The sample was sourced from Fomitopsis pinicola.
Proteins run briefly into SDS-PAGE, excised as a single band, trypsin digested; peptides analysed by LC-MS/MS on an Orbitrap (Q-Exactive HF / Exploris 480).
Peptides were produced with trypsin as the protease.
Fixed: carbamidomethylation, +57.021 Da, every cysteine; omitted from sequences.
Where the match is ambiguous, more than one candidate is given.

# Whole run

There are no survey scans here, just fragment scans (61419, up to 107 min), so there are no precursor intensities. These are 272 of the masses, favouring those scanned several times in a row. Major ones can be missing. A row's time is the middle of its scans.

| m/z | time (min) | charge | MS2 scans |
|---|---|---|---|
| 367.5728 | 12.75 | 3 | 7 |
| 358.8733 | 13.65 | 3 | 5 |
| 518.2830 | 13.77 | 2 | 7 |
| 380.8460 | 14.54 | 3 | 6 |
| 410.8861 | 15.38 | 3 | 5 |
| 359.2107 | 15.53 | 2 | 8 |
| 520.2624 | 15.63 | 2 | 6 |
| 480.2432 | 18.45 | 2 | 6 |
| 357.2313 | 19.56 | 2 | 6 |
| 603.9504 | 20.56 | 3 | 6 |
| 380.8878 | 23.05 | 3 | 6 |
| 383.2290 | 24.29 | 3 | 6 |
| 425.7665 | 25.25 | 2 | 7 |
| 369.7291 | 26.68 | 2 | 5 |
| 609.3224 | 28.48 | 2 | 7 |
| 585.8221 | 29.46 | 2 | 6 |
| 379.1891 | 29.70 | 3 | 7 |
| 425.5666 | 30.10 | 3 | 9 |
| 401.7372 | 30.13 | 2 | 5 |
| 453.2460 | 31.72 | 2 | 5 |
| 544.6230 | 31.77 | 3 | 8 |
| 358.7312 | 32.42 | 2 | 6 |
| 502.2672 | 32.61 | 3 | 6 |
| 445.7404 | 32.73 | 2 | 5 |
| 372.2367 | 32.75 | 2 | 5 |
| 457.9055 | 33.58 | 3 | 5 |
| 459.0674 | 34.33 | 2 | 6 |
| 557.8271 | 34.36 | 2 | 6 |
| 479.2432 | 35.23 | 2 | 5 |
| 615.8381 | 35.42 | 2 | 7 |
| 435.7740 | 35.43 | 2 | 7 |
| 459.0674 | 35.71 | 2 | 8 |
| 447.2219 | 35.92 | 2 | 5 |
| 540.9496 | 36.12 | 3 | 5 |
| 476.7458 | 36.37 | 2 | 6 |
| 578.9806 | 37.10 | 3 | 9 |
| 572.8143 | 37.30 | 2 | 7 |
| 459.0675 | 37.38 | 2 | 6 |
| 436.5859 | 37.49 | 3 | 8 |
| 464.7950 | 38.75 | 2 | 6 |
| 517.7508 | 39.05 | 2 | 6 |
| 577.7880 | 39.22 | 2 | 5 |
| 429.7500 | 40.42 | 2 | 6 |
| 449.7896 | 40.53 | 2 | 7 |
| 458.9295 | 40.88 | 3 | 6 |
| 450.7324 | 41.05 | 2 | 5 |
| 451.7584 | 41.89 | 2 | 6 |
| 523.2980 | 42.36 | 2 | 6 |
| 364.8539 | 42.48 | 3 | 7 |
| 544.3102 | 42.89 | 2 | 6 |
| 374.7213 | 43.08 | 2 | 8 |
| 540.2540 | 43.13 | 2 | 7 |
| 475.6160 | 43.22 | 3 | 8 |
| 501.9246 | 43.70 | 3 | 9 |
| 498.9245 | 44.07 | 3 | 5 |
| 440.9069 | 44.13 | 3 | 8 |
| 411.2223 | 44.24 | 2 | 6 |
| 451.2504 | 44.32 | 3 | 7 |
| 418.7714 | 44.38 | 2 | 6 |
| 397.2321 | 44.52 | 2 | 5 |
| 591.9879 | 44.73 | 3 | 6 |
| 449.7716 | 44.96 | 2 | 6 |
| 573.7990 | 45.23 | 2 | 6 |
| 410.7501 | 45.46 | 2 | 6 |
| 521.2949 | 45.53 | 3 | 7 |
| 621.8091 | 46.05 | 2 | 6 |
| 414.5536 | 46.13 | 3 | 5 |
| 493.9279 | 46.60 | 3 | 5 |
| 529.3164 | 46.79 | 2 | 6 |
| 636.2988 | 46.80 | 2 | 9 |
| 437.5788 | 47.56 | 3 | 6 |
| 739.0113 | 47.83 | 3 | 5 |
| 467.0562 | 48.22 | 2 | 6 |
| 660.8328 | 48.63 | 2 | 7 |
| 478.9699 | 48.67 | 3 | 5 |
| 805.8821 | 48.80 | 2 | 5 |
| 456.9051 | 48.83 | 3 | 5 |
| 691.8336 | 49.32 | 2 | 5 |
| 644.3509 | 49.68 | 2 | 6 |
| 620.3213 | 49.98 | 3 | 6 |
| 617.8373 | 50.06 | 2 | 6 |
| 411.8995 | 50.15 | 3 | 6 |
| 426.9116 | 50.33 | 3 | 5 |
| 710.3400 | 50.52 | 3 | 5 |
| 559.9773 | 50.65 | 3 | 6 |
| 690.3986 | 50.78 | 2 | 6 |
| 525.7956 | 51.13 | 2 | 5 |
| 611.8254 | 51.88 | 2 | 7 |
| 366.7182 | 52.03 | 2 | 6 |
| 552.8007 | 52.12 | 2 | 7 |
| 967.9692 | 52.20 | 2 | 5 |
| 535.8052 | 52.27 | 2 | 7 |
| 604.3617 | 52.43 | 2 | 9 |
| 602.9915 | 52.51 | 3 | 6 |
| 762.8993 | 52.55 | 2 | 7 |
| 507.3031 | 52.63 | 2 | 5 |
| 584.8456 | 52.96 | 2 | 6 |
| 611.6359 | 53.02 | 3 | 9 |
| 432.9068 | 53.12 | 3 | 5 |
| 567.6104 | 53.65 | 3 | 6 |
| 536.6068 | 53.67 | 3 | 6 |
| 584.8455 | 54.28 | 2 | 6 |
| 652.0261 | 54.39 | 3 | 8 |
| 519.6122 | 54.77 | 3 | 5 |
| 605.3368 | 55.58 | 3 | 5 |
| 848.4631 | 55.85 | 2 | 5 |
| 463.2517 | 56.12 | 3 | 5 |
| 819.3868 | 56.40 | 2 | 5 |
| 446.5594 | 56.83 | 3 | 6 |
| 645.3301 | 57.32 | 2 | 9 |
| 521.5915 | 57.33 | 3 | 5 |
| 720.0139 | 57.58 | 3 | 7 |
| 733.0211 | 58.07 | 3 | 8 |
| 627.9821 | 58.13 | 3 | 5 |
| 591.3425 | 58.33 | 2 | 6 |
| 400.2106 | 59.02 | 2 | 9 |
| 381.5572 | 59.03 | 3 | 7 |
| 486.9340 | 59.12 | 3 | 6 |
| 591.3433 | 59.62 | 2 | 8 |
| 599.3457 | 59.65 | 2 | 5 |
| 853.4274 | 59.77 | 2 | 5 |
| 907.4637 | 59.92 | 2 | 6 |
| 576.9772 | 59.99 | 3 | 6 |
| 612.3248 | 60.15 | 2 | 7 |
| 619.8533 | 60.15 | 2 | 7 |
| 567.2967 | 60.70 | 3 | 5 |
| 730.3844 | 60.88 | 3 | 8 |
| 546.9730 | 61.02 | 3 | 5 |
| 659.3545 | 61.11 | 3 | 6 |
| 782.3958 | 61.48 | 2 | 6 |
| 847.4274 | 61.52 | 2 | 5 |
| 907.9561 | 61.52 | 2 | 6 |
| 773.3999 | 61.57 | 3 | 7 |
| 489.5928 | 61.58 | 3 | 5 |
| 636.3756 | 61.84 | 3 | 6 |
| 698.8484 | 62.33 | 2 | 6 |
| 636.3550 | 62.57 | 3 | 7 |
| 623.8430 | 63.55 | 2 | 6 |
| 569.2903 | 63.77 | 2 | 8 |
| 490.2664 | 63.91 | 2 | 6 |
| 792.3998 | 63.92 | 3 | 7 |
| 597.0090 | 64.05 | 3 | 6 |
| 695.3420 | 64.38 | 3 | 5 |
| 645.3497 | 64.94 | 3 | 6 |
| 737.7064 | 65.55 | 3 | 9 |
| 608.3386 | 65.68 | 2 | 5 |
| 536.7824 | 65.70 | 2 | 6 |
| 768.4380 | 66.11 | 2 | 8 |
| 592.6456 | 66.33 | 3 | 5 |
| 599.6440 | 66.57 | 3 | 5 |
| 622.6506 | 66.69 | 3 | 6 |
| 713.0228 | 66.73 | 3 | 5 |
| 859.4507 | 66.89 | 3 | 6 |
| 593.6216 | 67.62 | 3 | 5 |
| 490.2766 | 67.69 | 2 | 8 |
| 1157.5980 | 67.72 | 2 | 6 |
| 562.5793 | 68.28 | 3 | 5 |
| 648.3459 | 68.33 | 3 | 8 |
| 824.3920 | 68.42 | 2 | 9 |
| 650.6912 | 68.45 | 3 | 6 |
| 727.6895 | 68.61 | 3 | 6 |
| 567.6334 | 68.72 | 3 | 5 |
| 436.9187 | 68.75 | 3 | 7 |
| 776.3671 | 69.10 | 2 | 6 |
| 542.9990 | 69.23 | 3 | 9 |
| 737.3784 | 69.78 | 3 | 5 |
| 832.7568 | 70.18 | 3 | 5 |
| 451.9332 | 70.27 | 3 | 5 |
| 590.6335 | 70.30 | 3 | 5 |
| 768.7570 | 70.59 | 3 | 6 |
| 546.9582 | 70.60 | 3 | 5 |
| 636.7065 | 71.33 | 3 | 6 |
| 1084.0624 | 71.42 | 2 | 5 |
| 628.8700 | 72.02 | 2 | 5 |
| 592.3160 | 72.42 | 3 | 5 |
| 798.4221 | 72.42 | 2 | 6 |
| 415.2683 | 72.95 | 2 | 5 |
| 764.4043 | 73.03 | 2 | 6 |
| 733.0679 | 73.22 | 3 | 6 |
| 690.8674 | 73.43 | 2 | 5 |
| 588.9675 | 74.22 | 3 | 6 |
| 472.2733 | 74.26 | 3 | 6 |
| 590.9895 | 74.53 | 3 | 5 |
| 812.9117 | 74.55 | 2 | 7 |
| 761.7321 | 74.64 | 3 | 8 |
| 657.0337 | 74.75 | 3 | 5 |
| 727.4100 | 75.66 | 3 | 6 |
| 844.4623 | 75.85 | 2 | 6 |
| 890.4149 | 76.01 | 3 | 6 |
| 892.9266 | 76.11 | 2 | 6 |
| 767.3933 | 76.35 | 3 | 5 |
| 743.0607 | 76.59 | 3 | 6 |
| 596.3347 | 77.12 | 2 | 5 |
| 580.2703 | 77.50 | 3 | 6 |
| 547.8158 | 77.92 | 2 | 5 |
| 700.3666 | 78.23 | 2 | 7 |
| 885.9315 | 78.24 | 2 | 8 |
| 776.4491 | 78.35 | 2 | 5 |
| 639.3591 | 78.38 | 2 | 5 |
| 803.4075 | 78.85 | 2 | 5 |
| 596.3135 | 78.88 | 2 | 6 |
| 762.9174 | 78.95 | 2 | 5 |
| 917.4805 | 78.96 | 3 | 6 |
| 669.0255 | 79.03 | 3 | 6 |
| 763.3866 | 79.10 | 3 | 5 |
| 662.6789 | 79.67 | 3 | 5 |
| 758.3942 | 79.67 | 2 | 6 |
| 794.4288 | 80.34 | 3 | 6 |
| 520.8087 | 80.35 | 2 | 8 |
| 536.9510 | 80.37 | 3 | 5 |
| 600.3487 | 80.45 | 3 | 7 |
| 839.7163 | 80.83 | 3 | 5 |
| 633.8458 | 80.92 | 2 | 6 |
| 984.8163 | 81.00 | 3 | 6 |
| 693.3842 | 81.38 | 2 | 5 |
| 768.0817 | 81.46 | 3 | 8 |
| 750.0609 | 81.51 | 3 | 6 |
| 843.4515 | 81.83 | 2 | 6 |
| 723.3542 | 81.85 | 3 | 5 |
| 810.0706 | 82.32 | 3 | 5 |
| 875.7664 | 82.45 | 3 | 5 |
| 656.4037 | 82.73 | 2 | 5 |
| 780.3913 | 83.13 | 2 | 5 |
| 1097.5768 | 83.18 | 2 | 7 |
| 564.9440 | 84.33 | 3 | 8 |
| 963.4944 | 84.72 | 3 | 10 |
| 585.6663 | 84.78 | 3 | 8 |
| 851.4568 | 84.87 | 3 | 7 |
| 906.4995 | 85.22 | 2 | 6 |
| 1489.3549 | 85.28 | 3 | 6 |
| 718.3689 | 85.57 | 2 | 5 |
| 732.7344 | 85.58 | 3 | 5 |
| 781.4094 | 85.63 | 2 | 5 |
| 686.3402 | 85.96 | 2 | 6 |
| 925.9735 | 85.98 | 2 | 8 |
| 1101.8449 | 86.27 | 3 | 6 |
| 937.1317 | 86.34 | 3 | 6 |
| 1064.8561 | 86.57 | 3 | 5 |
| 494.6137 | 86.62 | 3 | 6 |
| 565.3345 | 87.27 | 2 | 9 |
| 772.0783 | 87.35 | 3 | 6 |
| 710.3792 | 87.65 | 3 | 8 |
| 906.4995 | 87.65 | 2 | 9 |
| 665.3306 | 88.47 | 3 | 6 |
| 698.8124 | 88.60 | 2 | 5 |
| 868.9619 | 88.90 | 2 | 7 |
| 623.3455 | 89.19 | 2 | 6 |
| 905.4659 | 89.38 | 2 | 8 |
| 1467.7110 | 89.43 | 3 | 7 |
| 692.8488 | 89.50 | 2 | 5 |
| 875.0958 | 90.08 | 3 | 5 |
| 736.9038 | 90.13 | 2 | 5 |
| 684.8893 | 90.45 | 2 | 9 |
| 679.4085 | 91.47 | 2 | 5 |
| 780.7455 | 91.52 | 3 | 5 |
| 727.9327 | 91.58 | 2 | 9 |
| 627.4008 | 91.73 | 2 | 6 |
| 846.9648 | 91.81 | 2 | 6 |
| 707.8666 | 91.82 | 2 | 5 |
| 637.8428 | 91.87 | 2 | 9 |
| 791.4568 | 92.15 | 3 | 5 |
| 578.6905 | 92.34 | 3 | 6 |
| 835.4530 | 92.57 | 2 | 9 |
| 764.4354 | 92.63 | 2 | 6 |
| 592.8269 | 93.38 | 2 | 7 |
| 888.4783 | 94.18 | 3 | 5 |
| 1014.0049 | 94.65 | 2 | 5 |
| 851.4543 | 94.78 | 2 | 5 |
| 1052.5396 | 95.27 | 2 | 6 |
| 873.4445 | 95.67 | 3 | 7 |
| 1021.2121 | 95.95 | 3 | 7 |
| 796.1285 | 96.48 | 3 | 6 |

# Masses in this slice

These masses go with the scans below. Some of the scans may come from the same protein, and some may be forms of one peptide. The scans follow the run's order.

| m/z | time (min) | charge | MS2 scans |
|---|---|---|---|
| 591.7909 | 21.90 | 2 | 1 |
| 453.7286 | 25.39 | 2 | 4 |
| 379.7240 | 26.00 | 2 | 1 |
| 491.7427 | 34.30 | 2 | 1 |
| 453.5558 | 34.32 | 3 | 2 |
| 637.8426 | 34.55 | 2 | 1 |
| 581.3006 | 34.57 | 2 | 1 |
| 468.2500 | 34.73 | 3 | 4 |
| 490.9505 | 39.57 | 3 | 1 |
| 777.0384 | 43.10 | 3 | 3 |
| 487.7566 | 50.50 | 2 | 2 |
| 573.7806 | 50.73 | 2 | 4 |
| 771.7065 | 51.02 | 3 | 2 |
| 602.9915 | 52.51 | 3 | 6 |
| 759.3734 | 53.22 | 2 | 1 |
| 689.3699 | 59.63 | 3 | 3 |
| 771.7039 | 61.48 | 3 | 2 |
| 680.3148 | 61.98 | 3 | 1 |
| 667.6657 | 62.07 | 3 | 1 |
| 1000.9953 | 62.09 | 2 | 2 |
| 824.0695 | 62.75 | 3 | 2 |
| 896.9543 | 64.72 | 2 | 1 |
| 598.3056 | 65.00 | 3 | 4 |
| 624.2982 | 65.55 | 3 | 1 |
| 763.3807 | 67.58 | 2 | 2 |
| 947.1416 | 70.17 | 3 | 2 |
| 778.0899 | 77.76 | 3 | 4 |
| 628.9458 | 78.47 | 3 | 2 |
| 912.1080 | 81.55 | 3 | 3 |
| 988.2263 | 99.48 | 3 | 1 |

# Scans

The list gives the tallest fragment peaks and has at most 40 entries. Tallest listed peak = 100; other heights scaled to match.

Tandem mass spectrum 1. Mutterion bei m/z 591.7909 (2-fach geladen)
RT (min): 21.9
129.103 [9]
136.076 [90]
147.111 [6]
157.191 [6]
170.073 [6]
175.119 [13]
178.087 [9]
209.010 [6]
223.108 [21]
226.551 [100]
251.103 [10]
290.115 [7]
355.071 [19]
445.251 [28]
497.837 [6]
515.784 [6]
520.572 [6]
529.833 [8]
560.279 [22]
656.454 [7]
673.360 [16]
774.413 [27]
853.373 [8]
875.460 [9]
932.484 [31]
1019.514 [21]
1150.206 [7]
Shortlist:
1) YSGTTLDAQAR, near certain, 99%
From: Formate dehydrogenase (FOMPIDRAFT_1039841, S8G416, Fomitopsis schrenkii)
Fragment assignments:
136.08 Imm-Y
932.48 y9
445.25 y4
774.41 y7
560.28 y5
1019.51 y10
223.11 a2
673.36 y6
175.12 y1
251.10 b2
875.46 y8
290.12 b3-H2O

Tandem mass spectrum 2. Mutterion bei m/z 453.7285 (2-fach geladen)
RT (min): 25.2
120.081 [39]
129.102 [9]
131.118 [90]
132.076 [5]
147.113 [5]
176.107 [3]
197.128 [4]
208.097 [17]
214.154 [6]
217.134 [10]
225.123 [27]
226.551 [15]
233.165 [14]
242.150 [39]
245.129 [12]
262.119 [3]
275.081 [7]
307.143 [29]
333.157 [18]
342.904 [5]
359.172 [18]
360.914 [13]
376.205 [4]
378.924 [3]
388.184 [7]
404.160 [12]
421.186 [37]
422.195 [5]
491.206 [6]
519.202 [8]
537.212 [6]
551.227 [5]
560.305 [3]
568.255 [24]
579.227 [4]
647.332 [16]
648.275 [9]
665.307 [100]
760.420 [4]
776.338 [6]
Shortlist:
1) LQPFNCK, very likely, 95%
From: Formate dehydrogenase (FOMPIDRAFT_1039841, S8G416, Fomitopsis schrenkii)
Fragment assignments:
665.31 y5
120.08 Imm-F
242.15 b2
421.19 y3
307.14 y2
225.12 b2-NH3
568.26 y4
359.17 int. PFN
333.16 y5++
404.16 y3-NH3
245.13 int. PF
217.13 int. PF-CO
129.10 y1-H2O
648.28 y5-NH3
519.20 int. PFNC
275.08 int. NC
776.34 y6-NH3
214.15 a2
551.23 y4-NH3
147.11 y1
262.12 int. FN

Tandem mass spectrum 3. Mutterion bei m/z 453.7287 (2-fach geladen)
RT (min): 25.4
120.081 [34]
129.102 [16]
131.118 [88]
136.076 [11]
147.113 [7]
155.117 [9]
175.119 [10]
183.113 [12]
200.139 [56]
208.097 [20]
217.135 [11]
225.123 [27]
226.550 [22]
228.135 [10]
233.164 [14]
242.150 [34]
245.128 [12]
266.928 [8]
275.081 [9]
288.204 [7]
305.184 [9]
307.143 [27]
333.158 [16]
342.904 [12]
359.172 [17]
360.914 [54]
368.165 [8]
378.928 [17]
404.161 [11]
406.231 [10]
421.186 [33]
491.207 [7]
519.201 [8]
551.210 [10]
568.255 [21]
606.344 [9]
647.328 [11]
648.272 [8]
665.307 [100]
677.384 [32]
Same precursor as scan 2 and at about the same time. Recurring here: that scan's b2, y1, y2, y3, y4, y5 and y5++.
Shortlist:
1) LQPFNCK, very likely, 90%
From: Formate dehydrogenase (FOMPIDRAFT_1039841, S8G416, Fomitopsis schrenkii)
Fragment assignments:
665.31 y5
120.08 Imm-F
242.15 b2
421.19 y3
225.12 b2-NH3
307.14 y2
568.26 y4
359.17 int. PFN
129.10 y1-H2O
333.16 y5++
404.16 y3-NH3
519.20 int. PFNC
147.11 y1

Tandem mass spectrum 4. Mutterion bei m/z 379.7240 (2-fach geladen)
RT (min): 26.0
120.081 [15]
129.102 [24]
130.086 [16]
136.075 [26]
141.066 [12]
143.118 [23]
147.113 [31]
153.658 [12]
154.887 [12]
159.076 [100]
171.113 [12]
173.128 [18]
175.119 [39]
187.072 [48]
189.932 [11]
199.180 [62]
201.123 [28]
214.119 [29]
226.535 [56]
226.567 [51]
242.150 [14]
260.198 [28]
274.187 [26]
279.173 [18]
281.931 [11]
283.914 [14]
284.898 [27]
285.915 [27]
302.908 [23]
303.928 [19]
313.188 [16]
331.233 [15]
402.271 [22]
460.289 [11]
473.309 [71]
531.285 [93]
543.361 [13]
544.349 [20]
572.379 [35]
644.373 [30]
Shortlist:
1) DAVAAALK, near certain, 99%
From: Formate dehydrogenase (FOMPIDRAFT_1039841, S8G416, Fomitopsis schrenkii)
Fragment assignments:
159.08 a2
473.31 y5
187.07 b2
572.38 y6
147.11 y1
214.12 int. AAA
260.20 y2
129.10 y1-H2O
402.27 y4
130.09 y1-NH3
313.19 int. AVAA
331.23 y3
242.15 int. AVA

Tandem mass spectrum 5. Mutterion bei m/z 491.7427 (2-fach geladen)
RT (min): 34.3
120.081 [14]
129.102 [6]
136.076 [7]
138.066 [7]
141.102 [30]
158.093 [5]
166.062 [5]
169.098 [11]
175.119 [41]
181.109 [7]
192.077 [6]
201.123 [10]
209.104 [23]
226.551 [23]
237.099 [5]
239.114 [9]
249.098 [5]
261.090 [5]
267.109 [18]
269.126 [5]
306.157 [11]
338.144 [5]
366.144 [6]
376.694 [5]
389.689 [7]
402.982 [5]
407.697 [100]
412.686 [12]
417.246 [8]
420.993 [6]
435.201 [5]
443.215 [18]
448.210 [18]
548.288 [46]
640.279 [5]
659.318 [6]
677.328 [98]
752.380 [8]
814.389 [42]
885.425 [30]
Shortlist:
1) PAHEMIER, near certain, 99%
From: Formate dehydrogenase (FOMPIDRAFT_1039841, S8G416, Fomitopsis schrenkii)
Fragment assignments:
407.70 y6++
677.33 y5
548.29 y4
814.39 y6
175.12 y1
141.10 a2
885.43 y7
209.10 int. AH
443.22 y7++
267.11 int. HE
306.16 b3
169.10 b2
239.11 int. HE-CO
417.25 y3
181.11 int. AH-CO
659.32 y5-H2O
435.20 b4
338.14 int. AHE
249.10 int. HE-H2O
261.09 int. EM
158.09 y1-NH3

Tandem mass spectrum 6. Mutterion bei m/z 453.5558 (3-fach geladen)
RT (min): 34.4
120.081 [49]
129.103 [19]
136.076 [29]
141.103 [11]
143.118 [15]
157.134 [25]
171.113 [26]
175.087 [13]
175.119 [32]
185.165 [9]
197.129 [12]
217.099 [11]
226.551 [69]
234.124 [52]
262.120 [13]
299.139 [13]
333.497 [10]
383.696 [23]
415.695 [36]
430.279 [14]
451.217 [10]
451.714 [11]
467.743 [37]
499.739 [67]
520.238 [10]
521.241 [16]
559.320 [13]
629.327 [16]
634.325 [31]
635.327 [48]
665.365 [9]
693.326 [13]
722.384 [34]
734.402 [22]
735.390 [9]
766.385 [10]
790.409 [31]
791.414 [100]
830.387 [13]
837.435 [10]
Shortlist:
1) NFVPAHEM(ox)IER, near certain, 99%
From: Formate dehydrogenase (FOMPIDRAFT_1039841, S8G416, Fomitopsis schrenkii)
Fragment assignments:
499.74 y8++
234.12 a2
120.08 Imm-F
467.74 y8-CH4SO++
415.70 y6++
175.12 y1
383.70 y6-CH4SO++
629.33 y5-CH4SO
262.12 b2
693.33 y5
830.39 y6
451.22 y7++
333.50 y8+++
766.39 y6-CH4SO

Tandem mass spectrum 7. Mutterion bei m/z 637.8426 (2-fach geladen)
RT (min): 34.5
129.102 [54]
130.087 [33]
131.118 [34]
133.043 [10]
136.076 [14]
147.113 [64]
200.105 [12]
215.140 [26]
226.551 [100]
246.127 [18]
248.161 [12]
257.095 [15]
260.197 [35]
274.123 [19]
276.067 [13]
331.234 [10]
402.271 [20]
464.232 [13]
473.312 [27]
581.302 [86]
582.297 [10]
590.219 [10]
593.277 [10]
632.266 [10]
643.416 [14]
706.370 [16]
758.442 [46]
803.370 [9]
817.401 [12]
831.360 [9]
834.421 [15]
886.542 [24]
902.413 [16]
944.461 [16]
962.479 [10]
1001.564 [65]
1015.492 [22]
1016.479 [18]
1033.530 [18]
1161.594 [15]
Compared with scan 4, the neutral mass is about 516.24 Da heavier. Shared peaks include scan 4's y1, y2, y3, y4 and y5.
Shortlist:
1) ICDKDAVAAALK, near certain, 99%
From: Formate dehydrogenase (FOMPIDRAFT_1039841, S8G416, Fomitopsis schrenkii)
Fragment assignments:
581.30 y11++
1001.56 y10
147.11 y1
129.10 y1-H2O
758.44 y8
260.20 y2
130.09 y1-NH3
473.31 y5
886.54 y9
1015.49 b10
402.27 y4
274.12 b2
246.13 a2
944.46 b9
1161.59 y11
643.42 y7
276.07 int. CD
331.23 y3
632.27 b5
133.04 Imm-C(cam)

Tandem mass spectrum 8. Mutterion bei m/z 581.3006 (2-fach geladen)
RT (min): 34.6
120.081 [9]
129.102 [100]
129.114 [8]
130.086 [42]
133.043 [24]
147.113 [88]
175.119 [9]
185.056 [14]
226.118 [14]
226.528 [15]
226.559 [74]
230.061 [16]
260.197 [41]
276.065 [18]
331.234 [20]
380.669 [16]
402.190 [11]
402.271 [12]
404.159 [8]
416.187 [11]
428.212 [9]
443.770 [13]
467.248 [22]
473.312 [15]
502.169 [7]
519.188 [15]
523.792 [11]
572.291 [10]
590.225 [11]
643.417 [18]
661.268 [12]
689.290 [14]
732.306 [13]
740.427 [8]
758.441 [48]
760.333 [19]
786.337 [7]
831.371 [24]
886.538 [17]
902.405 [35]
Relative to scan 7, this peptide measures about 113.08 Da lighter. The peaks in common include that scan's y1, y2, y3, y4, y5, y7, y8 and y9. Moved by the same mass: that scan's b5 to 519.19 (b4 here), b9 to 831.37 (b8 here), b10 to 902.41 (b9 here).
Shortlist:
1) CDKDAVAAALK, near certain, 99%
From: Formate dehydrogenase (FOMPIDRAFT_1039841, S8G416, Fomitopsis schrenkii)
Fragment assignments:
129.10 y1-H2O
147.11 y1
758.44 y8
130.09 y1-NH3
260.20 y2
902.41 b9
831.37 b8
133.04 a1
331.23 y3
760.33 b7
643.42 y7
276.07 b2
886.54 y9
380.67 b7++
519.19 b4
473.31 y5
689.29 b6
443.77 y9++
402.27 y4
416.19 b8++
590.23 b5
572.29 p-H2O++
404.16 b3
740.43 y8-H2O

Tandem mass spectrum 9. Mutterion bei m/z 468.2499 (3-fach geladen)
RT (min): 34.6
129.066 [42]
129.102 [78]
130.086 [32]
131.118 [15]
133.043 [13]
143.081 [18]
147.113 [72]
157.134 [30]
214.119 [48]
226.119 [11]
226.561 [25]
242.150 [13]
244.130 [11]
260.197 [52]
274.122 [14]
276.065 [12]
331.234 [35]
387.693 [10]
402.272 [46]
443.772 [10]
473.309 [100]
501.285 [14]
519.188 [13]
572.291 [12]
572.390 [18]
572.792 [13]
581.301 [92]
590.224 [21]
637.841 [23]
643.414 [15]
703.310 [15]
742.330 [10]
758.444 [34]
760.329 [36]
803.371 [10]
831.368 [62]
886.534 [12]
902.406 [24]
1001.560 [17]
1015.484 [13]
Relative to scan 7, the neutral mass is about 128.06 Da heavier. Shared peaks include scan 7's y3, y4, y5, y7, y8, y9, y10 and y11++. Shifted by that mass: that scan's b5 to 760.33 (b7 here).
Shortlist:
1) GAICDKDAVAAALK, near certain, 99%
From: Formate dehydrogenase (FOMPIDRAFT_1039841, S8G416, Fomitopsis schrenkii)
Fragment assignments:
473.31 y5
581.30 y11++
129.10 y1-H2O
147.11 y1
831.37 b8
260.20 y2
214.12 int. AAA
402.27 y4
129.07 b2
760.33 b7
331.23 y3
758.44 y8
130.09 y1-NH3
637.84 y12++
143.08 int. AA
1001.56 y10
643.41 y7
501.29 y10++
274.12 int. IC
572.79 y11-NH3++
519.19 int. CDKD
133.04 Imm-C(cam)
242.15 b3
886.53 y9
572.29 y11-H2O++
276.07 int. CD
244.13 int. DK
443.77 y9++
803.37 a8

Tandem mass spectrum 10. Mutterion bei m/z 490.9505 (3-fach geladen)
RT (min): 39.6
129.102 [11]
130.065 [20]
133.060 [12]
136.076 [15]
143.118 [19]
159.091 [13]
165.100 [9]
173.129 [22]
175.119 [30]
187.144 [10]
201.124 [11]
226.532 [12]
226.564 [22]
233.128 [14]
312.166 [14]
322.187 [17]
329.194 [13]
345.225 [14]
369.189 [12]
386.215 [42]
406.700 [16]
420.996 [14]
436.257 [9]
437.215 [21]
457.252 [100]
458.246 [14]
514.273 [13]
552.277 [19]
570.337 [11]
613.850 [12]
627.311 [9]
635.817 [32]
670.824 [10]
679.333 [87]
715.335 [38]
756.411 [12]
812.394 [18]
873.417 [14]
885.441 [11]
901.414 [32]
Shortlist:
1) RLLGTTENQLGIR, very likely, 90%
From: Formate dehydrogenase (FOMPIDRAFT_1039841, S8G416, Fomitopsis schrenkii)
Fragment assignments:
386.22 b7++
175.12 y1
345.23 y3
Another precursor seems to contribute: LSQDRDWLAGPGR, charge 3, m/z 490.92; its peaks: b2 201.12, y3 329.19, y5 457.25, y6 570.34, b6 715.34, y7 756.41, b7 901.41

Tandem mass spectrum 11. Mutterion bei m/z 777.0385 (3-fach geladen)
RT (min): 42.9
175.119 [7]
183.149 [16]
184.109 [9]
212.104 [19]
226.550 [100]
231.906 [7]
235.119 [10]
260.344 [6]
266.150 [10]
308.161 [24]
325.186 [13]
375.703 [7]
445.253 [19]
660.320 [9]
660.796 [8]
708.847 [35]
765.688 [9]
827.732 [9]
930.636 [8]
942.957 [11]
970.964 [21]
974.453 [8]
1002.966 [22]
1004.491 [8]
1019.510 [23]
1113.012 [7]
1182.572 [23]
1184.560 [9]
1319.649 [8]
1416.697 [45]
Compared with scan 1, this peptide measures about 1146.53 Da heavier. The peaks in common include scan 1's y1, y4 and y10.
Shortlist:
1) NPLGGGNGM(ox)VPHYSGTTLDAQAR, very likely, 90%
From: Formate dehydrogenase (FOMPIDRAFT_1039841, S8G416, Fomitopsis schrenkii)
Fragment assignments:
1416.70 y13
708.85 y13++
308.16 b3-NH3
1019.51 y10
1182.57 y11
1002.97 y20++
970.96 y20-CH4SO++
212.10 b2
445.25 y4
325.19 b3
235.12 int. PH
660.32 y12++
184.11 a2
974.45 y19++
1319.65 y12
175.12 y1

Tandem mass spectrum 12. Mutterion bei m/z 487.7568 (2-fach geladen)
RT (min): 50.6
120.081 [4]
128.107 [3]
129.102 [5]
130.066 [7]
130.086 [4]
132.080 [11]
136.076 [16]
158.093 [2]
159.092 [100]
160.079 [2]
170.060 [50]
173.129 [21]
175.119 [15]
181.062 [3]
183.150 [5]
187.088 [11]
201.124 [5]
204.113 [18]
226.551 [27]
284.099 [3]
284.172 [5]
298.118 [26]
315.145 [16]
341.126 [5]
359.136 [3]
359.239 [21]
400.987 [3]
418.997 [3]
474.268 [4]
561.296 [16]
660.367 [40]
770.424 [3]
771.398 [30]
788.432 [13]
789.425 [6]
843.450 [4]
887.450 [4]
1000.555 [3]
Shortlist:
1) WQVSDIAR, near certain, 99%
From: Formate dehydrogenase (FOMPIDRAFT_1039841, S8G416, Fomitopsis schrenkii)
Fragment assignments:
159.09 Imm-W
660.37 y6
771.40 y7-NH3
298.12 b2-NH3
359.24 y3
561.30 y5
315.15 b2
175.12 y1
788.43 y7
474.27 y4
158.09 y1-NH3

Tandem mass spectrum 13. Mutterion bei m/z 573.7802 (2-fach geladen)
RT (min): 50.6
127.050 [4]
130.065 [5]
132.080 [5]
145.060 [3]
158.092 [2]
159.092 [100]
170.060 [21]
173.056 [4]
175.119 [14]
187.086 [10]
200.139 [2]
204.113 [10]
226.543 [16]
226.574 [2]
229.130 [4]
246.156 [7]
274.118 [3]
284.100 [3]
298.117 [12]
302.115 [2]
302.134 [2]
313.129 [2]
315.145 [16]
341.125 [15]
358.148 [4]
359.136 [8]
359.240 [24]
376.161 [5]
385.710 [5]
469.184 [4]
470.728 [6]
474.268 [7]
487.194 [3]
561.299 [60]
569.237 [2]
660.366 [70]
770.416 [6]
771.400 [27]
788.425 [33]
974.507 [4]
Relative to scan 12, the neutral mass is about 172.05 Da heavier. Recurring here: scan 12's y1, y3, y4, y5, y6 and y7. Moved by the same mass: scan 12's b2 to 487.19 (b4 here).
Shortlist:
1) GDWQVSDIAR, near certain, 99%
From: Formate dehydrogenase (FOMPIDRAFT_1039841, S8G416, Fomitopsis schrenkii)
Fragment assignments:
159.09 Imm-W
660.37 y6
561.30 y5
788.43 y7
771.40 y7-NH3
359.24 y3
315.15 int. WQ
341.13 b3-H2O
175.12 y1
359.14 b3
474.27 y4
246.16 y2
770.42 y7-H2O
385.71 y7-H2O++
173.06 b2
469.18 b4-H2O
974.51 y8
229.13 y2-NH3
487.19 b4
274.12 int. DW-CO
145.06 a2
302.12 int. DW
302.13 int. VSD
158.09 y1-NH3
569.24 b5-NH3

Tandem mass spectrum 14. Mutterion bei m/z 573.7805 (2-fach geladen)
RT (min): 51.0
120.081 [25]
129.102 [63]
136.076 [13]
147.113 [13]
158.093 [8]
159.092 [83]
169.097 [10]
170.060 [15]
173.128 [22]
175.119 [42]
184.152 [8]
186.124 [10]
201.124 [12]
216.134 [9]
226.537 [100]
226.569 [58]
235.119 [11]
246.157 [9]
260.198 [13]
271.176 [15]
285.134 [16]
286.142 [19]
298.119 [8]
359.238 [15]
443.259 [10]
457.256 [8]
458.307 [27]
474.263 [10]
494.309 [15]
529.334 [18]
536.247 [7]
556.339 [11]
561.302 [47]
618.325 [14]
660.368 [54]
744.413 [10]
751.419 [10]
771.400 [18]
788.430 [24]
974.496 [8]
The same precursor as scan 13 and at about the same time. Recurring here: scan 13's y1, y2, y3, y4, y5, y6, y7 and y8.
Shortlist:
1) GDWQVSDIAR, near certain, 99%
From: Formate dehydrogenase (FOMPIDRAFT_1039841, S8G416, Fomitopsis schrenkii)
Fragment assignments:
159.09 Imm-W
660.37 y6
561.30 y5
175.12 y1
788.43 y7
771.40 y7-NH3
359.24 y3
474.26 y4
246.16 y2
158.09 y1-NH3
974.50 y8

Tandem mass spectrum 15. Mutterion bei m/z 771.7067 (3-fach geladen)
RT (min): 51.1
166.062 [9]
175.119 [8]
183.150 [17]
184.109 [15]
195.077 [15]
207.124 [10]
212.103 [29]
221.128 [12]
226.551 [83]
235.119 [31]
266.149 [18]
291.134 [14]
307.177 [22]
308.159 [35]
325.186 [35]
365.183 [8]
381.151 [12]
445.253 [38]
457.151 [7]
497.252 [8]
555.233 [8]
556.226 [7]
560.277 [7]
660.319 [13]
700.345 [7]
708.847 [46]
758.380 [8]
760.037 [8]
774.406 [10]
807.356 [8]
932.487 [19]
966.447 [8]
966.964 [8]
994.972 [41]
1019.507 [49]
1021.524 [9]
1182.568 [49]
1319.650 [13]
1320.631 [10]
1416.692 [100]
Against scan 11, this peptide measures about 16.00 Da lighter. Shared peaks include scan 11's y1, y4, y10, y11, y12, y12++, y13 and y13++. Shifted by that mass, divided by the ion's charge: scan 11's y19++ to 966.45, y20++ to 994.97.
Shortlist:
1) NPLGGGNGMVPHYSGTTLDAQAR, near certain, 99%
From: Formate dehydrogenase (FOMPIDRAFT_1039841, S8G416, Fomitopsis schrenkii)
Fragment assignments:
1416.69 y13
1019.51 y10
1182.57 y11
708.85 y13++
994.97 y20++
445.25 y4
308.16 b3-NH3
325.19 b3
235.12 int. PH
212.10 b2
307.18 b3-H2O
932.49 y9
195.08 b2-NH3
184.11 a2
660.32 y12++
1319.65 y12
774.41 y7
207.12 int. PH-CO
966.45 y19++
175.12 y1
758.38 y14++
365.18 b4-NH3
497.25 int. VPHY
700.35 y13-NH3++
560.28 y5

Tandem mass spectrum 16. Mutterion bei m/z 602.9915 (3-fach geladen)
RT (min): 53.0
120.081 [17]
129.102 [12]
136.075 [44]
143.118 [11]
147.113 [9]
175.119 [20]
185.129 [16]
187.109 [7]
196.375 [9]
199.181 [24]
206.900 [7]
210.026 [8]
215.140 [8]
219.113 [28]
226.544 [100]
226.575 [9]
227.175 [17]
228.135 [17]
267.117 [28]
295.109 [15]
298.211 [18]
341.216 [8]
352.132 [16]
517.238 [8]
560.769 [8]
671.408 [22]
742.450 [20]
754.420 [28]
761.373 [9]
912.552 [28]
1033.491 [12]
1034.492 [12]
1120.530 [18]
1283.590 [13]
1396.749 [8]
Shortlist:
1) ILAILYSGGSAAEEEKR, very likely, 90%
From: Formate dehydrogenase (FOMPIDRAFT_1039841, S8G416, Fomitopsis schrenkii)
Fragment assignments:
136.08 Imm-Y
199.18 a2
175.12 y1
1120.53 y11
298.21 b3
227.18 b2
1283.59 y12
1034.49 y10 13C
1033.49 y10
761.37 y6
560.77 y11++
Another precursor seems to contribute: YMGIAPVAAVSK, charge 2, m/z 603.83; its peaks: y1 147.11, b2 295.11, b3 352.13, y7 671.41, y8 742.45, y10 912.55

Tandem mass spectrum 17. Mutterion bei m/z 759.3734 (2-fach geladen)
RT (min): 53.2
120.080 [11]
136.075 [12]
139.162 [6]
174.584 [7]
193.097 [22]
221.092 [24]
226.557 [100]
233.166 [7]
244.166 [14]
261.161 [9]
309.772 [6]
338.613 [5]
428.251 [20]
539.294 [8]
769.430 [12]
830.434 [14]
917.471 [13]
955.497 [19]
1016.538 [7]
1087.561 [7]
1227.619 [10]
Shortlist:
1) GYAGDVWNVQPSPK, very likely, 90%
From: Formate dehydrogenase (FOMPIDRAFT_1039841, S8G416, Fomitopsis schrenkii)
Fragment assignments:
221.09 b2
193.10 a2
428.25 y4
955.50 y8
244.17 y2
136.08 Imm-Y
769.43 y7

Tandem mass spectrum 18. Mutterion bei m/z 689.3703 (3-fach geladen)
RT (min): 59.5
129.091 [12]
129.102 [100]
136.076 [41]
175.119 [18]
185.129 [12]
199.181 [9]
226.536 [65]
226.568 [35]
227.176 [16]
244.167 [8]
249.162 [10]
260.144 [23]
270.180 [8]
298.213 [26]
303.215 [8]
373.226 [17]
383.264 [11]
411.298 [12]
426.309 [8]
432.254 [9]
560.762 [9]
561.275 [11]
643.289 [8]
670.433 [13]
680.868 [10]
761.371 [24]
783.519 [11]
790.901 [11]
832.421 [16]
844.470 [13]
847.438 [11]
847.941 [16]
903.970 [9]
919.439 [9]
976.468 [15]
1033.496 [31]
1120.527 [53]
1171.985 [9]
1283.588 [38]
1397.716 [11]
Against scan 16, this peptide measures about 259.14 Da heavier. The peaks in common include scan 16's y1, y6, y10, y11, y11++ and y12.
Shortlist:
1) MKILAILYSGGSAAEEEKR, near certain, 99%
From: Formate dehydrogenase (FOMPIDRAFT_1039841, S8G416, Fomitopsis schrenkii)
Fragment assignments:
1120.53 y11
136.08 Imm-Y
1283.59 y12
1033.50 y10
298.21 int. ILA
761.37 y6
260.14 b2
175.12 y1
373.23 b3
227.18 int. IL
832.42 y7
847.94 y16++ 13C
976.47 y9
670.43 b6
185.13 int. LA
411.30 int. ILAI
383.26 b7-H2O++
847.44 y16++
783.52 b7
790.90 y15++
903.97 y17++
919.44 y8
432.25 y3
560.76 y11++
199.18 int. IL-CO
426.31 int. KILA
303.22 y2

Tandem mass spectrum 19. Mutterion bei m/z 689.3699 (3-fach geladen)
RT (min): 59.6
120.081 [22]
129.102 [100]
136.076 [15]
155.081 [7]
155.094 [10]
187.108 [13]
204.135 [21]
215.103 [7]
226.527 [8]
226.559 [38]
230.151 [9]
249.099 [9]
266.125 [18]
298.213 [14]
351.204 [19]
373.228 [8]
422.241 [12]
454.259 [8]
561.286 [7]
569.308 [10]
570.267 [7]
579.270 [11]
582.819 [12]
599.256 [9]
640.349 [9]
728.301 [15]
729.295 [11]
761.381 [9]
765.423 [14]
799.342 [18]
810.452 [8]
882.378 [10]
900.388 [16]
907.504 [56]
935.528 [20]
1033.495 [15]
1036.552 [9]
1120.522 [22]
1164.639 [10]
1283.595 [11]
The same precursor as scan 18 and at about the same time. The peaks in common include scan 18's b3, y6, y10, y11 and y12.
Shortlist:
1) MKILAILYSGGSAAEEEKR, very likely, 90%
From: Formate dehydrogenase (FOMPIDRAFT_1039841, S8G416, Fomitopsis schrenkii)
Fragment assignments:
1120.52 y11
1033.50 y10
136.08 Imm-Y
1283.60 y12
761.38 y6
373.23 b3
Another precursor seems to contribute: HQDFAEATKEPGLAFAFGK, charge 3, m/z 688.68; its peaks: y2 204.14, b2 266.13, y3 351.20, y4 422.24, y5 569.31, b5 599.26, y6 640.35, b6 728.30, b7 799.34, y8 810.45, b8 900.39, y9 907.50, y10 1036.55, y11 1164.64

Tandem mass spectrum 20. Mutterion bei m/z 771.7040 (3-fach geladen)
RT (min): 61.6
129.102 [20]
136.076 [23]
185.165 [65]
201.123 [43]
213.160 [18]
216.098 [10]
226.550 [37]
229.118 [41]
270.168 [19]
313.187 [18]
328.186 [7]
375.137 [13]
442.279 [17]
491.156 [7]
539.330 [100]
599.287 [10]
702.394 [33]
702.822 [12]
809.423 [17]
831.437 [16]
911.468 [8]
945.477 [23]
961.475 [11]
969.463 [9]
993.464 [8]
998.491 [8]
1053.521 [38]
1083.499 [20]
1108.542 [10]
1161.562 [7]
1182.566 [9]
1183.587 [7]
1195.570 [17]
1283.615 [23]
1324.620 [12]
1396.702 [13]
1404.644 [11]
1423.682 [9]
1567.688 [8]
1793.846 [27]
Shortlist:
1) DLVSQCDVITVNCPLHEGTR, very likely, 90%
From: Formate dehydrogenase (FOMPIDRAFT_1039841, S8G416, Fomitopsis schrenkii)
Fragment assignments:
201.12 a2
229.12 b2
1283.62 y11
1083.50 y9
809.42 y7
1396.70 y12
599.29 y5
1182.57 y10
969.46 y8
993.46 y17++
328.19 b3
491.16 int. SQCD

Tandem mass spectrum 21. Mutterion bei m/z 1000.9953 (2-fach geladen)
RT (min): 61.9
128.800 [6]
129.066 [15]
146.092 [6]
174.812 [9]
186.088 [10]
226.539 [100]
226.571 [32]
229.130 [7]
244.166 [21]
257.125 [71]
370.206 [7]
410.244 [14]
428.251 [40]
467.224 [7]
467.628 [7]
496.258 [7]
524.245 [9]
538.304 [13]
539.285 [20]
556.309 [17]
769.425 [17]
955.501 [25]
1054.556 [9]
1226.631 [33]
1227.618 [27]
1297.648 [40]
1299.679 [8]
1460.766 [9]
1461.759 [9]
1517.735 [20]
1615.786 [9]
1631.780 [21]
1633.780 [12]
Relative to scan 17, this peptide measures about 483.24 Da heavier. Recurring here: scan 17's y2, y4, y7 and y8.
Shortlist:
1) AGQINGYAGDVWNVQPSPK, near certain, 99%
From: Formate dehydrogenase (FOMPIDRAFT_1039841, S8G416, Fomitopsis schrenkii)
Fragment assignments:
257.13 b3
1297.65 y12
428.25 y4
1226.63 y11
955.50 y8
1631.78 y15
244.17 y2
1517.74 y14
539.29 y5-NH3
769.43 y7
556.31 y5
129.07 b2
410.24 y4-H2O
538.30 y5-H2O
186.09 int. GQ
524.25 b6-NH3
370.21 b4
229.13 a3
467.22 b5-NH3

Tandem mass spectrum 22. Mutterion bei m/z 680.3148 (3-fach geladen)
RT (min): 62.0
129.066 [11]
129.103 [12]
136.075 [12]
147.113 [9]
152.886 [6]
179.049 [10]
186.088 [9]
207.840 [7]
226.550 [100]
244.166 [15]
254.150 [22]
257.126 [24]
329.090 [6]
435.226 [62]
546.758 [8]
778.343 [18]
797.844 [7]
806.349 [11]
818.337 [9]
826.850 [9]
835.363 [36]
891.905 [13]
Shortlist:
1) AGQINGYAGDVWNVQPSPK with a calcium ion in place of two protons (+37.947 Da) (unlocalised), toss-up, 40%
From: Formate dehydrogenase (FOMPIDRAFT_1039841, S8G416, Fomitopsis schrenkii), if the peptide is right
Fragment assignments:
835.36 y15++
257.13 b3
778.34 y14++
244.17 y2
891.91 y16++
136.08 Imm-Y
129.10 y1-H2O
129.07 b2
147.11 y1
826.85 y15-NH3++

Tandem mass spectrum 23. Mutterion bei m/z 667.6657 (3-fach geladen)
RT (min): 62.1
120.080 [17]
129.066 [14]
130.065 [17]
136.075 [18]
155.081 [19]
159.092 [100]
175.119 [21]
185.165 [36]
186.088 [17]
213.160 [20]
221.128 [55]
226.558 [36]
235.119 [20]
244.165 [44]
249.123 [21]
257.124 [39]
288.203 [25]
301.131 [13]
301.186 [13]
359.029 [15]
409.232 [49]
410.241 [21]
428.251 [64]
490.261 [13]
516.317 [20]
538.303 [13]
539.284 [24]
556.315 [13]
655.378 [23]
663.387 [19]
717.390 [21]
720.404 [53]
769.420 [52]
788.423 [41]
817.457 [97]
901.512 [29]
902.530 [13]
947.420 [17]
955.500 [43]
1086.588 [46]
Same neutral mass as scan 21, at another charge and at about the same time. Recurring here: that scan's b2, b3, y2, y4, y5, y7 and y8.
Shortlist:
1) AGQINGYAGDVWNVQPSPK, near certain, 99%
From: Formate dehydrogenase (FOMPIDRAFT_1039841, S8G416, Fomitopsis schrenkii)
Fragment assignments:
159.09 Imm-W
428.25 y4
769.42 y7
244.17 y2
955.50 y8
257.12 b3
539.28 y5-NH3
655.38 y6
410.24 y4-H2O
136.08 Imm-Y
947.42 b10
129.07 b2
556.32 y5
538.30 y5-H2O
Another precursor seems to contribute: TFGQLANLSEVR, charge 2, m/z 667.86; its peaks: y1 175.12, b2 249.12, y4 490.26, y6 717.39, y7 788.42, y8 901.51, y10 1086.59

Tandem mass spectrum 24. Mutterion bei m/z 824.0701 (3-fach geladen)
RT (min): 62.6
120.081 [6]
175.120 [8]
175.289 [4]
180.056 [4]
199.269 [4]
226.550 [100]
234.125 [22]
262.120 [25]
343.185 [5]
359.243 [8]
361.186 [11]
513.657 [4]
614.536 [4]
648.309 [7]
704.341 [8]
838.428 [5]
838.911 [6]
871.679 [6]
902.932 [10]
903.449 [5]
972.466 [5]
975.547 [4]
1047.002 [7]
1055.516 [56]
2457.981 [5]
Compared with scan 6, the neutral mass is about 1111.54 Da heavier. Recurring here: that scan's b2 and y1. Shifted by that mass, divided by the ion's charge: scan 6's y8++ to 1055.52 (y18++ here).
Shortlist:
1) NFVPAHEMIERGDWQVSDIAR, very likely, 90%
From: Formate dehydrogenase (FOMPIDRAFT_1039841, S8G416, Fomitopsis schrenkii)
Fragment assignments:
1055.52 y18++
262.12 b2
234.13 a2
361.19 b3
902.93 y15++
175.12 y1
359.24 y3
1047.00 y18-NH3++
120.08 Imm-F
838.43 y14++

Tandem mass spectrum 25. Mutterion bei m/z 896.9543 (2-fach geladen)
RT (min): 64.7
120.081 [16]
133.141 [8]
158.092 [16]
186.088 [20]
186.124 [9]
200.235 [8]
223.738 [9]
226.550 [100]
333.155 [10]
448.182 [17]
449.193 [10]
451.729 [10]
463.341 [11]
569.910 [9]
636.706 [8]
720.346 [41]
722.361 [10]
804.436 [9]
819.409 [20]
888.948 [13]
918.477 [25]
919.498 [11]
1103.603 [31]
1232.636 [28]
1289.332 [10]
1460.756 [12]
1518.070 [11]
Shortlist:
1) NAFDLEGKVVGTIGCGR, near certain, 99%
From: Formate dehydrogenase (FOMPIDRAFT_1039841, S8G416, Fomitopsis schrenkii)
Fragment assignments:
720.35 y7
1103.60 y11
1232.64 y12
918.48 y9
819.41 y8
186.09 b2
448.18 b4
158.09 a2
120.08 Imm-F
1460.76 y14
333.16 b3
722.36 y14-NH3++
449.19 y4
186.12 int. GK

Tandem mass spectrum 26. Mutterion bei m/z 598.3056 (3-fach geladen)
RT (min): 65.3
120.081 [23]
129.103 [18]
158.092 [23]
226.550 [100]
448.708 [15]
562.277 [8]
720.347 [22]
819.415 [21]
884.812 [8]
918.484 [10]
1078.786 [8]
The same neutral mass as scan 25, in a different charge state. Recurring here: scan 25's y7, y8 and y9.
Shortlist:
1) NAFDLEGKVVGTIGCGR, very likely, 90%
From: Formate dehydrogenase (FOMPIDRAFT_1039841, S8G416, Fomitopsis schrenkii)
Fragment assignments:
120.08 Imm-F
158.09 a2
720.35 y7
819.42 y8
918.48 y9
562.28 y5

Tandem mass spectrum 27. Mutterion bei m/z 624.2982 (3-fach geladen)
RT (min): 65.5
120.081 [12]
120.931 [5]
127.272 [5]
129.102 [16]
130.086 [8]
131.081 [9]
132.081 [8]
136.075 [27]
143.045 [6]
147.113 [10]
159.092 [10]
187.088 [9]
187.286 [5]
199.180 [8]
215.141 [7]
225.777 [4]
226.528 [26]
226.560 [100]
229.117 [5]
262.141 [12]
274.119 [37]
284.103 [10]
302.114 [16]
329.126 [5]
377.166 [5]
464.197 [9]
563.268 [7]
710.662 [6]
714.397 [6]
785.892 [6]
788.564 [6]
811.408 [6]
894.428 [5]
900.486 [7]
Shortlist:
1) DWLESQGHELIVSDDK, very likely, 90%
From: Formate dehydrogenase (FOMPIDRAFT_1039841, S8G416, Fomitopsis schrenkii)
Fragment assignments:
274.12 a2
129.10 y1-H2O
302.11 b2
262.14 y2
159.09 Imm-W
284.10 b2-H2O
147.11 y1
464.20 y4
130.09 y1-NH3
563.27 y5
377.17 y3

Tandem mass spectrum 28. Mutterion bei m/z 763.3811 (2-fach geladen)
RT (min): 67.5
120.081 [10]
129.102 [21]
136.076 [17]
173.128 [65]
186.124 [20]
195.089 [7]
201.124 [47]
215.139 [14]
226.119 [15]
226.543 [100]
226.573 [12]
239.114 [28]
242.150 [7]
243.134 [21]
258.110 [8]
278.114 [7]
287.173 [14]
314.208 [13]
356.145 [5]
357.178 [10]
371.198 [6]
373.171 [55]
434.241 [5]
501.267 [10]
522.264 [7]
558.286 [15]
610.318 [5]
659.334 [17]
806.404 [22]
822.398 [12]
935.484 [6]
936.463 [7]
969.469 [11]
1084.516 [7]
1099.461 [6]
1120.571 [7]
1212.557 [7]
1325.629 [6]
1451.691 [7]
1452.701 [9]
Shortlist:
1) SILENYFTGKPQE, near certain, 99%
From: Formate dehydrogenase (FOMPIDRAFT_1039841, S8G416, Fomitopsis schrenkii)
Fragment assignments:
173.13 a2
373.17 y3
201.12 b2
806.40 y7
243.13 int. LE
186.12 int. GK
136.08 Imm-Y
659.33 y6
558.29 y5
226.12 int. PQ
287.17 int. TGK
215.14 int. LE-CO
314.21 b3
969.47 y8
357.18 int. LEN
120.08 Imm-F
501.27 y4
258.11 y2-H2O
1212.56 y10
278.11 int. NY
1325.63 y11
356.15 y3-NH3
434.24 int. FTGK

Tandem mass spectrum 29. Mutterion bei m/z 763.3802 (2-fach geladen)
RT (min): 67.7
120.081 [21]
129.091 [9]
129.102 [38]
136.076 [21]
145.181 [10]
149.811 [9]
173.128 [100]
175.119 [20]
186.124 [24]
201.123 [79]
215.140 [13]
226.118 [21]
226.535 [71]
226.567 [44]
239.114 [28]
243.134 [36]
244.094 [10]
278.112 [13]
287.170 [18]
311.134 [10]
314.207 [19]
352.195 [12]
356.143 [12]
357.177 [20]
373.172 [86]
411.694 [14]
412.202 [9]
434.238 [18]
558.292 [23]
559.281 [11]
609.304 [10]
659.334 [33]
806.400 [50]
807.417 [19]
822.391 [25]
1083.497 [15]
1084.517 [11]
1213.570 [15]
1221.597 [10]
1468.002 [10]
Same precursor as scan 28 and at about the same time. Recurring here: scan 28's b2, b3, y3, y5, y6 and y7.
Shortlist:
1) SILENYFTGKPQE, near certain, 99%
From: Formate dehydrogenase (FOMPIDRAFT_1039841, S8G416, Fomitopsis schrenkii)
Fragment assignments:
173.13 a2
373.17 y3
201.12 b2
806.40 y7
243.13 int. LE
659.33 y6
186.12 int. GK
558.29 y5
226.12 int. PQ
136.08 Imm-Y
120.08 Imm-F
357.18 int. LEN
314.21 b3
287.17 int. TGK
434.24 int. FTGK
1083.50 y9
278.11 int. NY
215.14 int. LE-CO
356.14 y3-NH3
244.09 int. EN

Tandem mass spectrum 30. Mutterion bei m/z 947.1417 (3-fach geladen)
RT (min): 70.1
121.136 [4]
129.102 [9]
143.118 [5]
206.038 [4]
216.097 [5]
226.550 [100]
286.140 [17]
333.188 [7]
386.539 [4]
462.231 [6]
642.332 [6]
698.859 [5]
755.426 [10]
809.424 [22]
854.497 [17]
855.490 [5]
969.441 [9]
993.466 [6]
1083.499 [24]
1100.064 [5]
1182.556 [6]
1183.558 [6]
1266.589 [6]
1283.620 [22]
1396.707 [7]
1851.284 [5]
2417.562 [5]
Relative to scan 20, this peptide measures about 526.31 Da heavier. Shared peaks include scan 20's y7, y8, y9, y10, y11, y12 and y17++. Moved by the same mass: scan 20's b2 to 755.43 (b7 here), b3 to 854.50 (b8 here).
Shortlist:
1) VADLKDLVSQCDVITVNCPLHEGTR, very likely, 90%
From: Formate dehydrogenase (FOMPIDRAFT_1039841, S8G416, Fomitopsis schrenkii)
Fragment assignments:
1083.50 y9
1283.62 y11
809.42 y7
286.14 b3
854.50 b8
755.43 b7
969.44 y8
1396.71 y12
333.19 y3
993.47 y17++
1183.56 y10 13C
462.23 y4
1266.59 y11-NH3
1182.56 y10
216.10 int. SQ
143.12 a2
698.86 y12++

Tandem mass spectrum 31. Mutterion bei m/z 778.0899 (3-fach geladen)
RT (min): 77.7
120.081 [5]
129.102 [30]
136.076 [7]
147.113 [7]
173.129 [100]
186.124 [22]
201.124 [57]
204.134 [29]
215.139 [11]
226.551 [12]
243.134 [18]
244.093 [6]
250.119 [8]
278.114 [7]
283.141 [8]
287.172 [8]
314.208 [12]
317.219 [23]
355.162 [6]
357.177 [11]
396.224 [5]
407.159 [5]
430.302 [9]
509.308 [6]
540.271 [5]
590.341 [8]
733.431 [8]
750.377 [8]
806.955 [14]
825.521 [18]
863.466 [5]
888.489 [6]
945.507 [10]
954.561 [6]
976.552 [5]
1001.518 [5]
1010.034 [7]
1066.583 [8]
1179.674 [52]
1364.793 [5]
Compared with scan 28, the neutral mass is about 806.50 Da heavier. The peaks in common include scan 28's b2 and b3. Shifted by that mass: scan 28's y3 to 1179.67 (y11 here), y5 to 1364.79 (y13 here).
Shortlist:
1) SILENYFTGKPQEPANIIIGK, near certain, 99%
From: Formate dehydrogenase (FOMPIDRAFT_1039841, S8G416, Fomitopsis schrenkii)
Fragment assignments:
173.13 a2
201.12 b2
1179.67 y11
129.10 y1-H2O
204.13 y2
317.22 y3
186.12 y2-H2O
825.52 y8
243.13 int. LE
806.96 y15++
314.21 b3
357.18 int. LEN
215.14 int. LE-CO
945.51 y17++
430.30 y4
250.12 int. NY-CO
287.17 int. TGK
590.34 y11++
1066.58 y19++
733.43 y14++
283.14 int. PAN
1010.03 y18++
147.11 y1
136.08 Imm-Y
278.11 int. NY
954.56 y9
355.16 int. PQE
888.49 y16++
244.09 int. EN
509.31 int. PANII
396.22 int. PANI
120.08 Imm-F
407.16 int. ENY
540.27 b5-NH3
1001.52 y18-NH3++
1364.79 y13

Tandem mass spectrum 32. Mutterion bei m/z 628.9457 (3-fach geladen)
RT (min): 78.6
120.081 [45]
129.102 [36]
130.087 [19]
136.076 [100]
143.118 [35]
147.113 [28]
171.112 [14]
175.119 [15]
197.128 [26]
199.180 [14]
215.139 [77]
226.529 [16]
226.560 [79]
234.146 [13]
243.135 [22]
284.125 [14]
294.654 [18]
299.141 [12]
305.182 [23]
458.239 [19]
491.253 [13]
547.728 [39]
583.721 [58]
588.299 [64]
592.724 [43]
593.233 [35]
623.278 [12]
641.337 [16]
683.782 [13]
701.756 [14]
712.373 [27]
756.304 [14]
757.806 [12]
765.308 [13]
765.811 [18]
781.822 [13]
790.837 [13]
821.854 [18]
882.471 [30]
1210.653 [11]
Shortlist:
1) ELLYYDYADLPADASK and a calcium ion in place of two protons (+37.947 Da), position not fixed by the fragments, very likely, 90%
From: Formate dehydrogenase (FOMPIDRAFT_1039841, S8G416, Fomitopsis schrenkii)
Fragment assignments:
136.08 Imm-Y
215.14 a2
588.30 y6
129.10 y1-H2O
593.23 y11-H2O++
147.11 y1
305.18 y3
243.14 b2
130.09 y1-NH3
294.65 y6++
821.85 y14++
765.81 y13++ 13C
284.13 int. PAD
756.30 y13-H2O++
683.78 y12++
234.15 y2
491.25 y5
765.31 y13++
623.28 p-NH3+++

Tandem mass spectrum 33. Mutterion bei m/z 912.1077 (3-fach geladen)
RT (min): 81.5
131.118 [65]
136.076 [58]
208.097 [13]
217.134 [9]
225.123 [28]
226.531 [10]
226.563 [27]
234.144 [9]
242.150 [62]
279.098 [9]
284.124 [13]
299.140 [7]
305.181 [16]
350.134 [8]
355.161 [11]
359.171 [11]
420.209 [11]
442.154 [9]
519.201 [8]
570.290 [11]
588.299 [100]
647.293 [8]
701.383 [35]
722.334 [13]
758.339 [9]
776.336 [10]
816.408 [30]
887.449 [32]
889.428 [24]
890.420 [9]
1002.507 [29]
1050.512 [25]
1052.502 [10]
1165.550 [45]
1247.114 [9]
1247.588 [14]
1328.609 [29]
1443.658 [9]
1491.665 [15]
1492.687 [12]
Compared with scan 32, this peptide measures about 849.49 Da heavier. The peaks in common include that scan's y2, y3 and y6.
Shortlist:
1) LQPFNCKELLYYDYADLPADASK, near certain, 99%
From: Formate dehydrogenase (FOMPIDRAFT_1039841, S8G416, Fomitopsis schrenkii)
Fragment assignments:
588.30 y6
242.15 b2
136.08 Imm-Y
1165.55 y11
701.38 y7
887.45 y9
816.41 y8
1328.61 y12
225.12 b2-NH3
1050.51 y10
305.18 y3
1491.67 y13
284.12 int. PAD
355.16 int. PADA
359.17 int. PFN
570.29 y6-H2O
420.21 y4
776.34 int. PFNCKE
234.14 y2
279.10 int. YD
350.13 int. DYA
519.20 int. PFNC
647.29 int. PFNCK

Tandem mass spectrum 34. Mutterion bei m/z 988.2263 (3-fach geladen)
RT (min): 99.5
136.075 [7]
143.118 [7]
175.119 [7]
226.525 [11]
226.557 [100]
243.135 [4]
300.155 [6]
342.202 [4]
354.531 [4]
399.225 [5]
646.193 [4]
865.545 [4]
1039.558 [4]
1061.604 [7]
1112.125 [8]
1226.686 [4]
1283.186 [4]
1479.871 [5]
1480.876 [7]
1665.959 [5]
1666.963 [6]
Shortlist:
1) GIEVLEVTGSNVVSVAEHVVMSILLLVR, very likely, 90%
From: Formate dehydrogenase (FOMPIDRAFT_1039841, S8G416, Fomitopsis schrenkii)
Fragment assignments:
1112.13 y21++
1061.60 y20++
143.12 a2
1480.88 y13 13C
175.12 y1
300.16 b3
1666.96 y15 13C
1479.87 y13
399.23 b4
1665.96 y15
342.20 int. IEV

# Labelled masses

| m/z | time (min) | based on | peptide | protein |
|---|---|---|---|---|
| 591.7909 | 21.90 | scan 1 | YSGTTLDAQAR | Formate dehydrogenase (S8G416) |
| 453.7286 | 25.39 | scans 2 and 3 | LQPFNCK | Formate dehydrogenase (S8G416) |
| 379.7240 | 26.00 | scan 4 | DAVAAALK | Formate dehydrogenase (S8G416) |
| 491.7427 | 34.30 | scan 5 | PAHEMIER | Formate dehydrogenase (S8G416) |
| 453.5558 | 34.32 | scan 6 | NFVPAHEM(ox)IER | Formate dehydrogenase (S8G416) |
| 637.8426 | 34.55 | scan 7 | ICDKDAVAAALK | Formate dehydrogenase (S8G416) |
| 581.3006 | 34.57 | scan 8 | CDKDAVAAALK | Formate dehydrogenase (S8G416) |
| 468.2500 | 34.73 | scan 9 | GAICDKDAVAAALK | Formate dehydrogenase (S8G416) |
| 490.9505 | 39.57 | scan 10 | RLLGTTENQLGIR | Formate dehydrogenase (S8G416) |
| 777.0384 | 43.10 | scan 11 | NPLGGGNGM(ox)VPHYSGTTLDAQAR | Formate dehydrogenase (S8G416) |
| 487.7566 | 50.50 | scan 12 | WQVSDIAR | Formate dehydrogenase (S8G416) |
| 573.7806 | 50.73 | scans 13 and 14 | GDWQVSDIAR | Formate dehydrogenase (S8G416) |
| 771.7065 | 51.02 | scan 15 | NPLGGGNGMVPHYSGTTLDAQAR | Formate dehydrogenase (S8G416) |
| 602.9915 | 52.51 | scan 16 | ILAILYSGGSAAEEEKR | Formate dehydrogenase (S8G416) |
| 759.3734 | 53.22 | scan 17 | GYAGDVWNVQPSPK | Formate dehydrogenase (S8G416) |
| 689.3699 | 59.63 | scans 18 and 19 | MKILAILYSGGSAAEEEKR | Formate dehydrogenase (S8G416) |
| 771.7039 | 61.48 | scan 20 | DLVSQCDVITVNCPLHEGTR | Formate dehydrogenase (S8G416) |
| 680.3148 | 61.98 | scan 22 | AGQINGYAGDVWNVQPSPK with a calcium ion in place of two protons (+37.947 Da) (unlocalised) (only a guess) | Formate dehydrogenase (S8G416), if the peptide is right |
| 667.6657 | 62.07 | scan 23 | AGQINGYAGDVWNVQPSPK | Formate dehydrogenase (S8G416) |
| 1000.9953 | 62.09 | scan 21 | AGQINGYAGDVWNVQPSPK | Formate dehydrogenase (S8G416) |
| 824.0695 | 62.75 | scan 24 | NFVPAHEMIERGDWQVSDIAR | Formate dehydrogenase (S8G416) |
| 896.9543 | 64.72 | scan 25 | NAFDLEGKVVGTIGCGR | Formate dehydrogenase (S8G416) |
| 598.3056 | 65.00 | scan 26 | NAFDLEGKVVGTIGCGR | Formate dehydrogenase (S8G416) |
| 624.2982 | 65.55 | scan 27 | DWLESQGHELIVSDDK | Formate dehydrogenase (S8G416) |
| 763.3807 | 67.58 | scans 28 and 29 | SILENYFTGKPQE | Formate dehydrogenase (S8G416) |
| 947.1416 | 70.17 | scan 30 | VADLKDLVSQCDVITVNCPLHEGTR | Formate dehydrogenase (S8G416) |
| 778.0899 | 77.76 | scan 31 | SILENYFTGKPQEPANIIIGK | Formate dehydrogenase (S8G416) |
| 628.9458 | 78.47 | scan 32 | ELLYYDYADLPADASK plus a calcium ion in place of two protons (+37.947 Da), site not determined | Formate dehydrogenase (S8G416) |
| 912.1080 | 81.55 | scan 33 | LQPFNCKELLYYDYADLPADASK | Formate dehydrogenase (S8G416) |
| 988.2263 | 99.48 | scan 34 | GIEVLEVTGSNVVSVAEHVVMSILLLVR | Formate dehydrogenase (S8G416) |

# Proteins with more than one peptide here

- Scans 1, 2, 3, 4, 5, 6, 7, 8, 9, 10, 11, 12, 13, 14, 15, 16, 17, 18, 19, 20, 21, 23, 24, 25, 26, 27, 28, 29, 30, 31, 32, 33 and 34: 26 peptides of Formate dehydrogenase (FOMPIDRAFT_1039841, S8G416, Fomitopsis schrenkii). These scans cover residues 1-47, 107-172, 181-203, 210-234, 257-289, 298-320 and 327-347 of its 358 residues. Scan 22 may belong here too.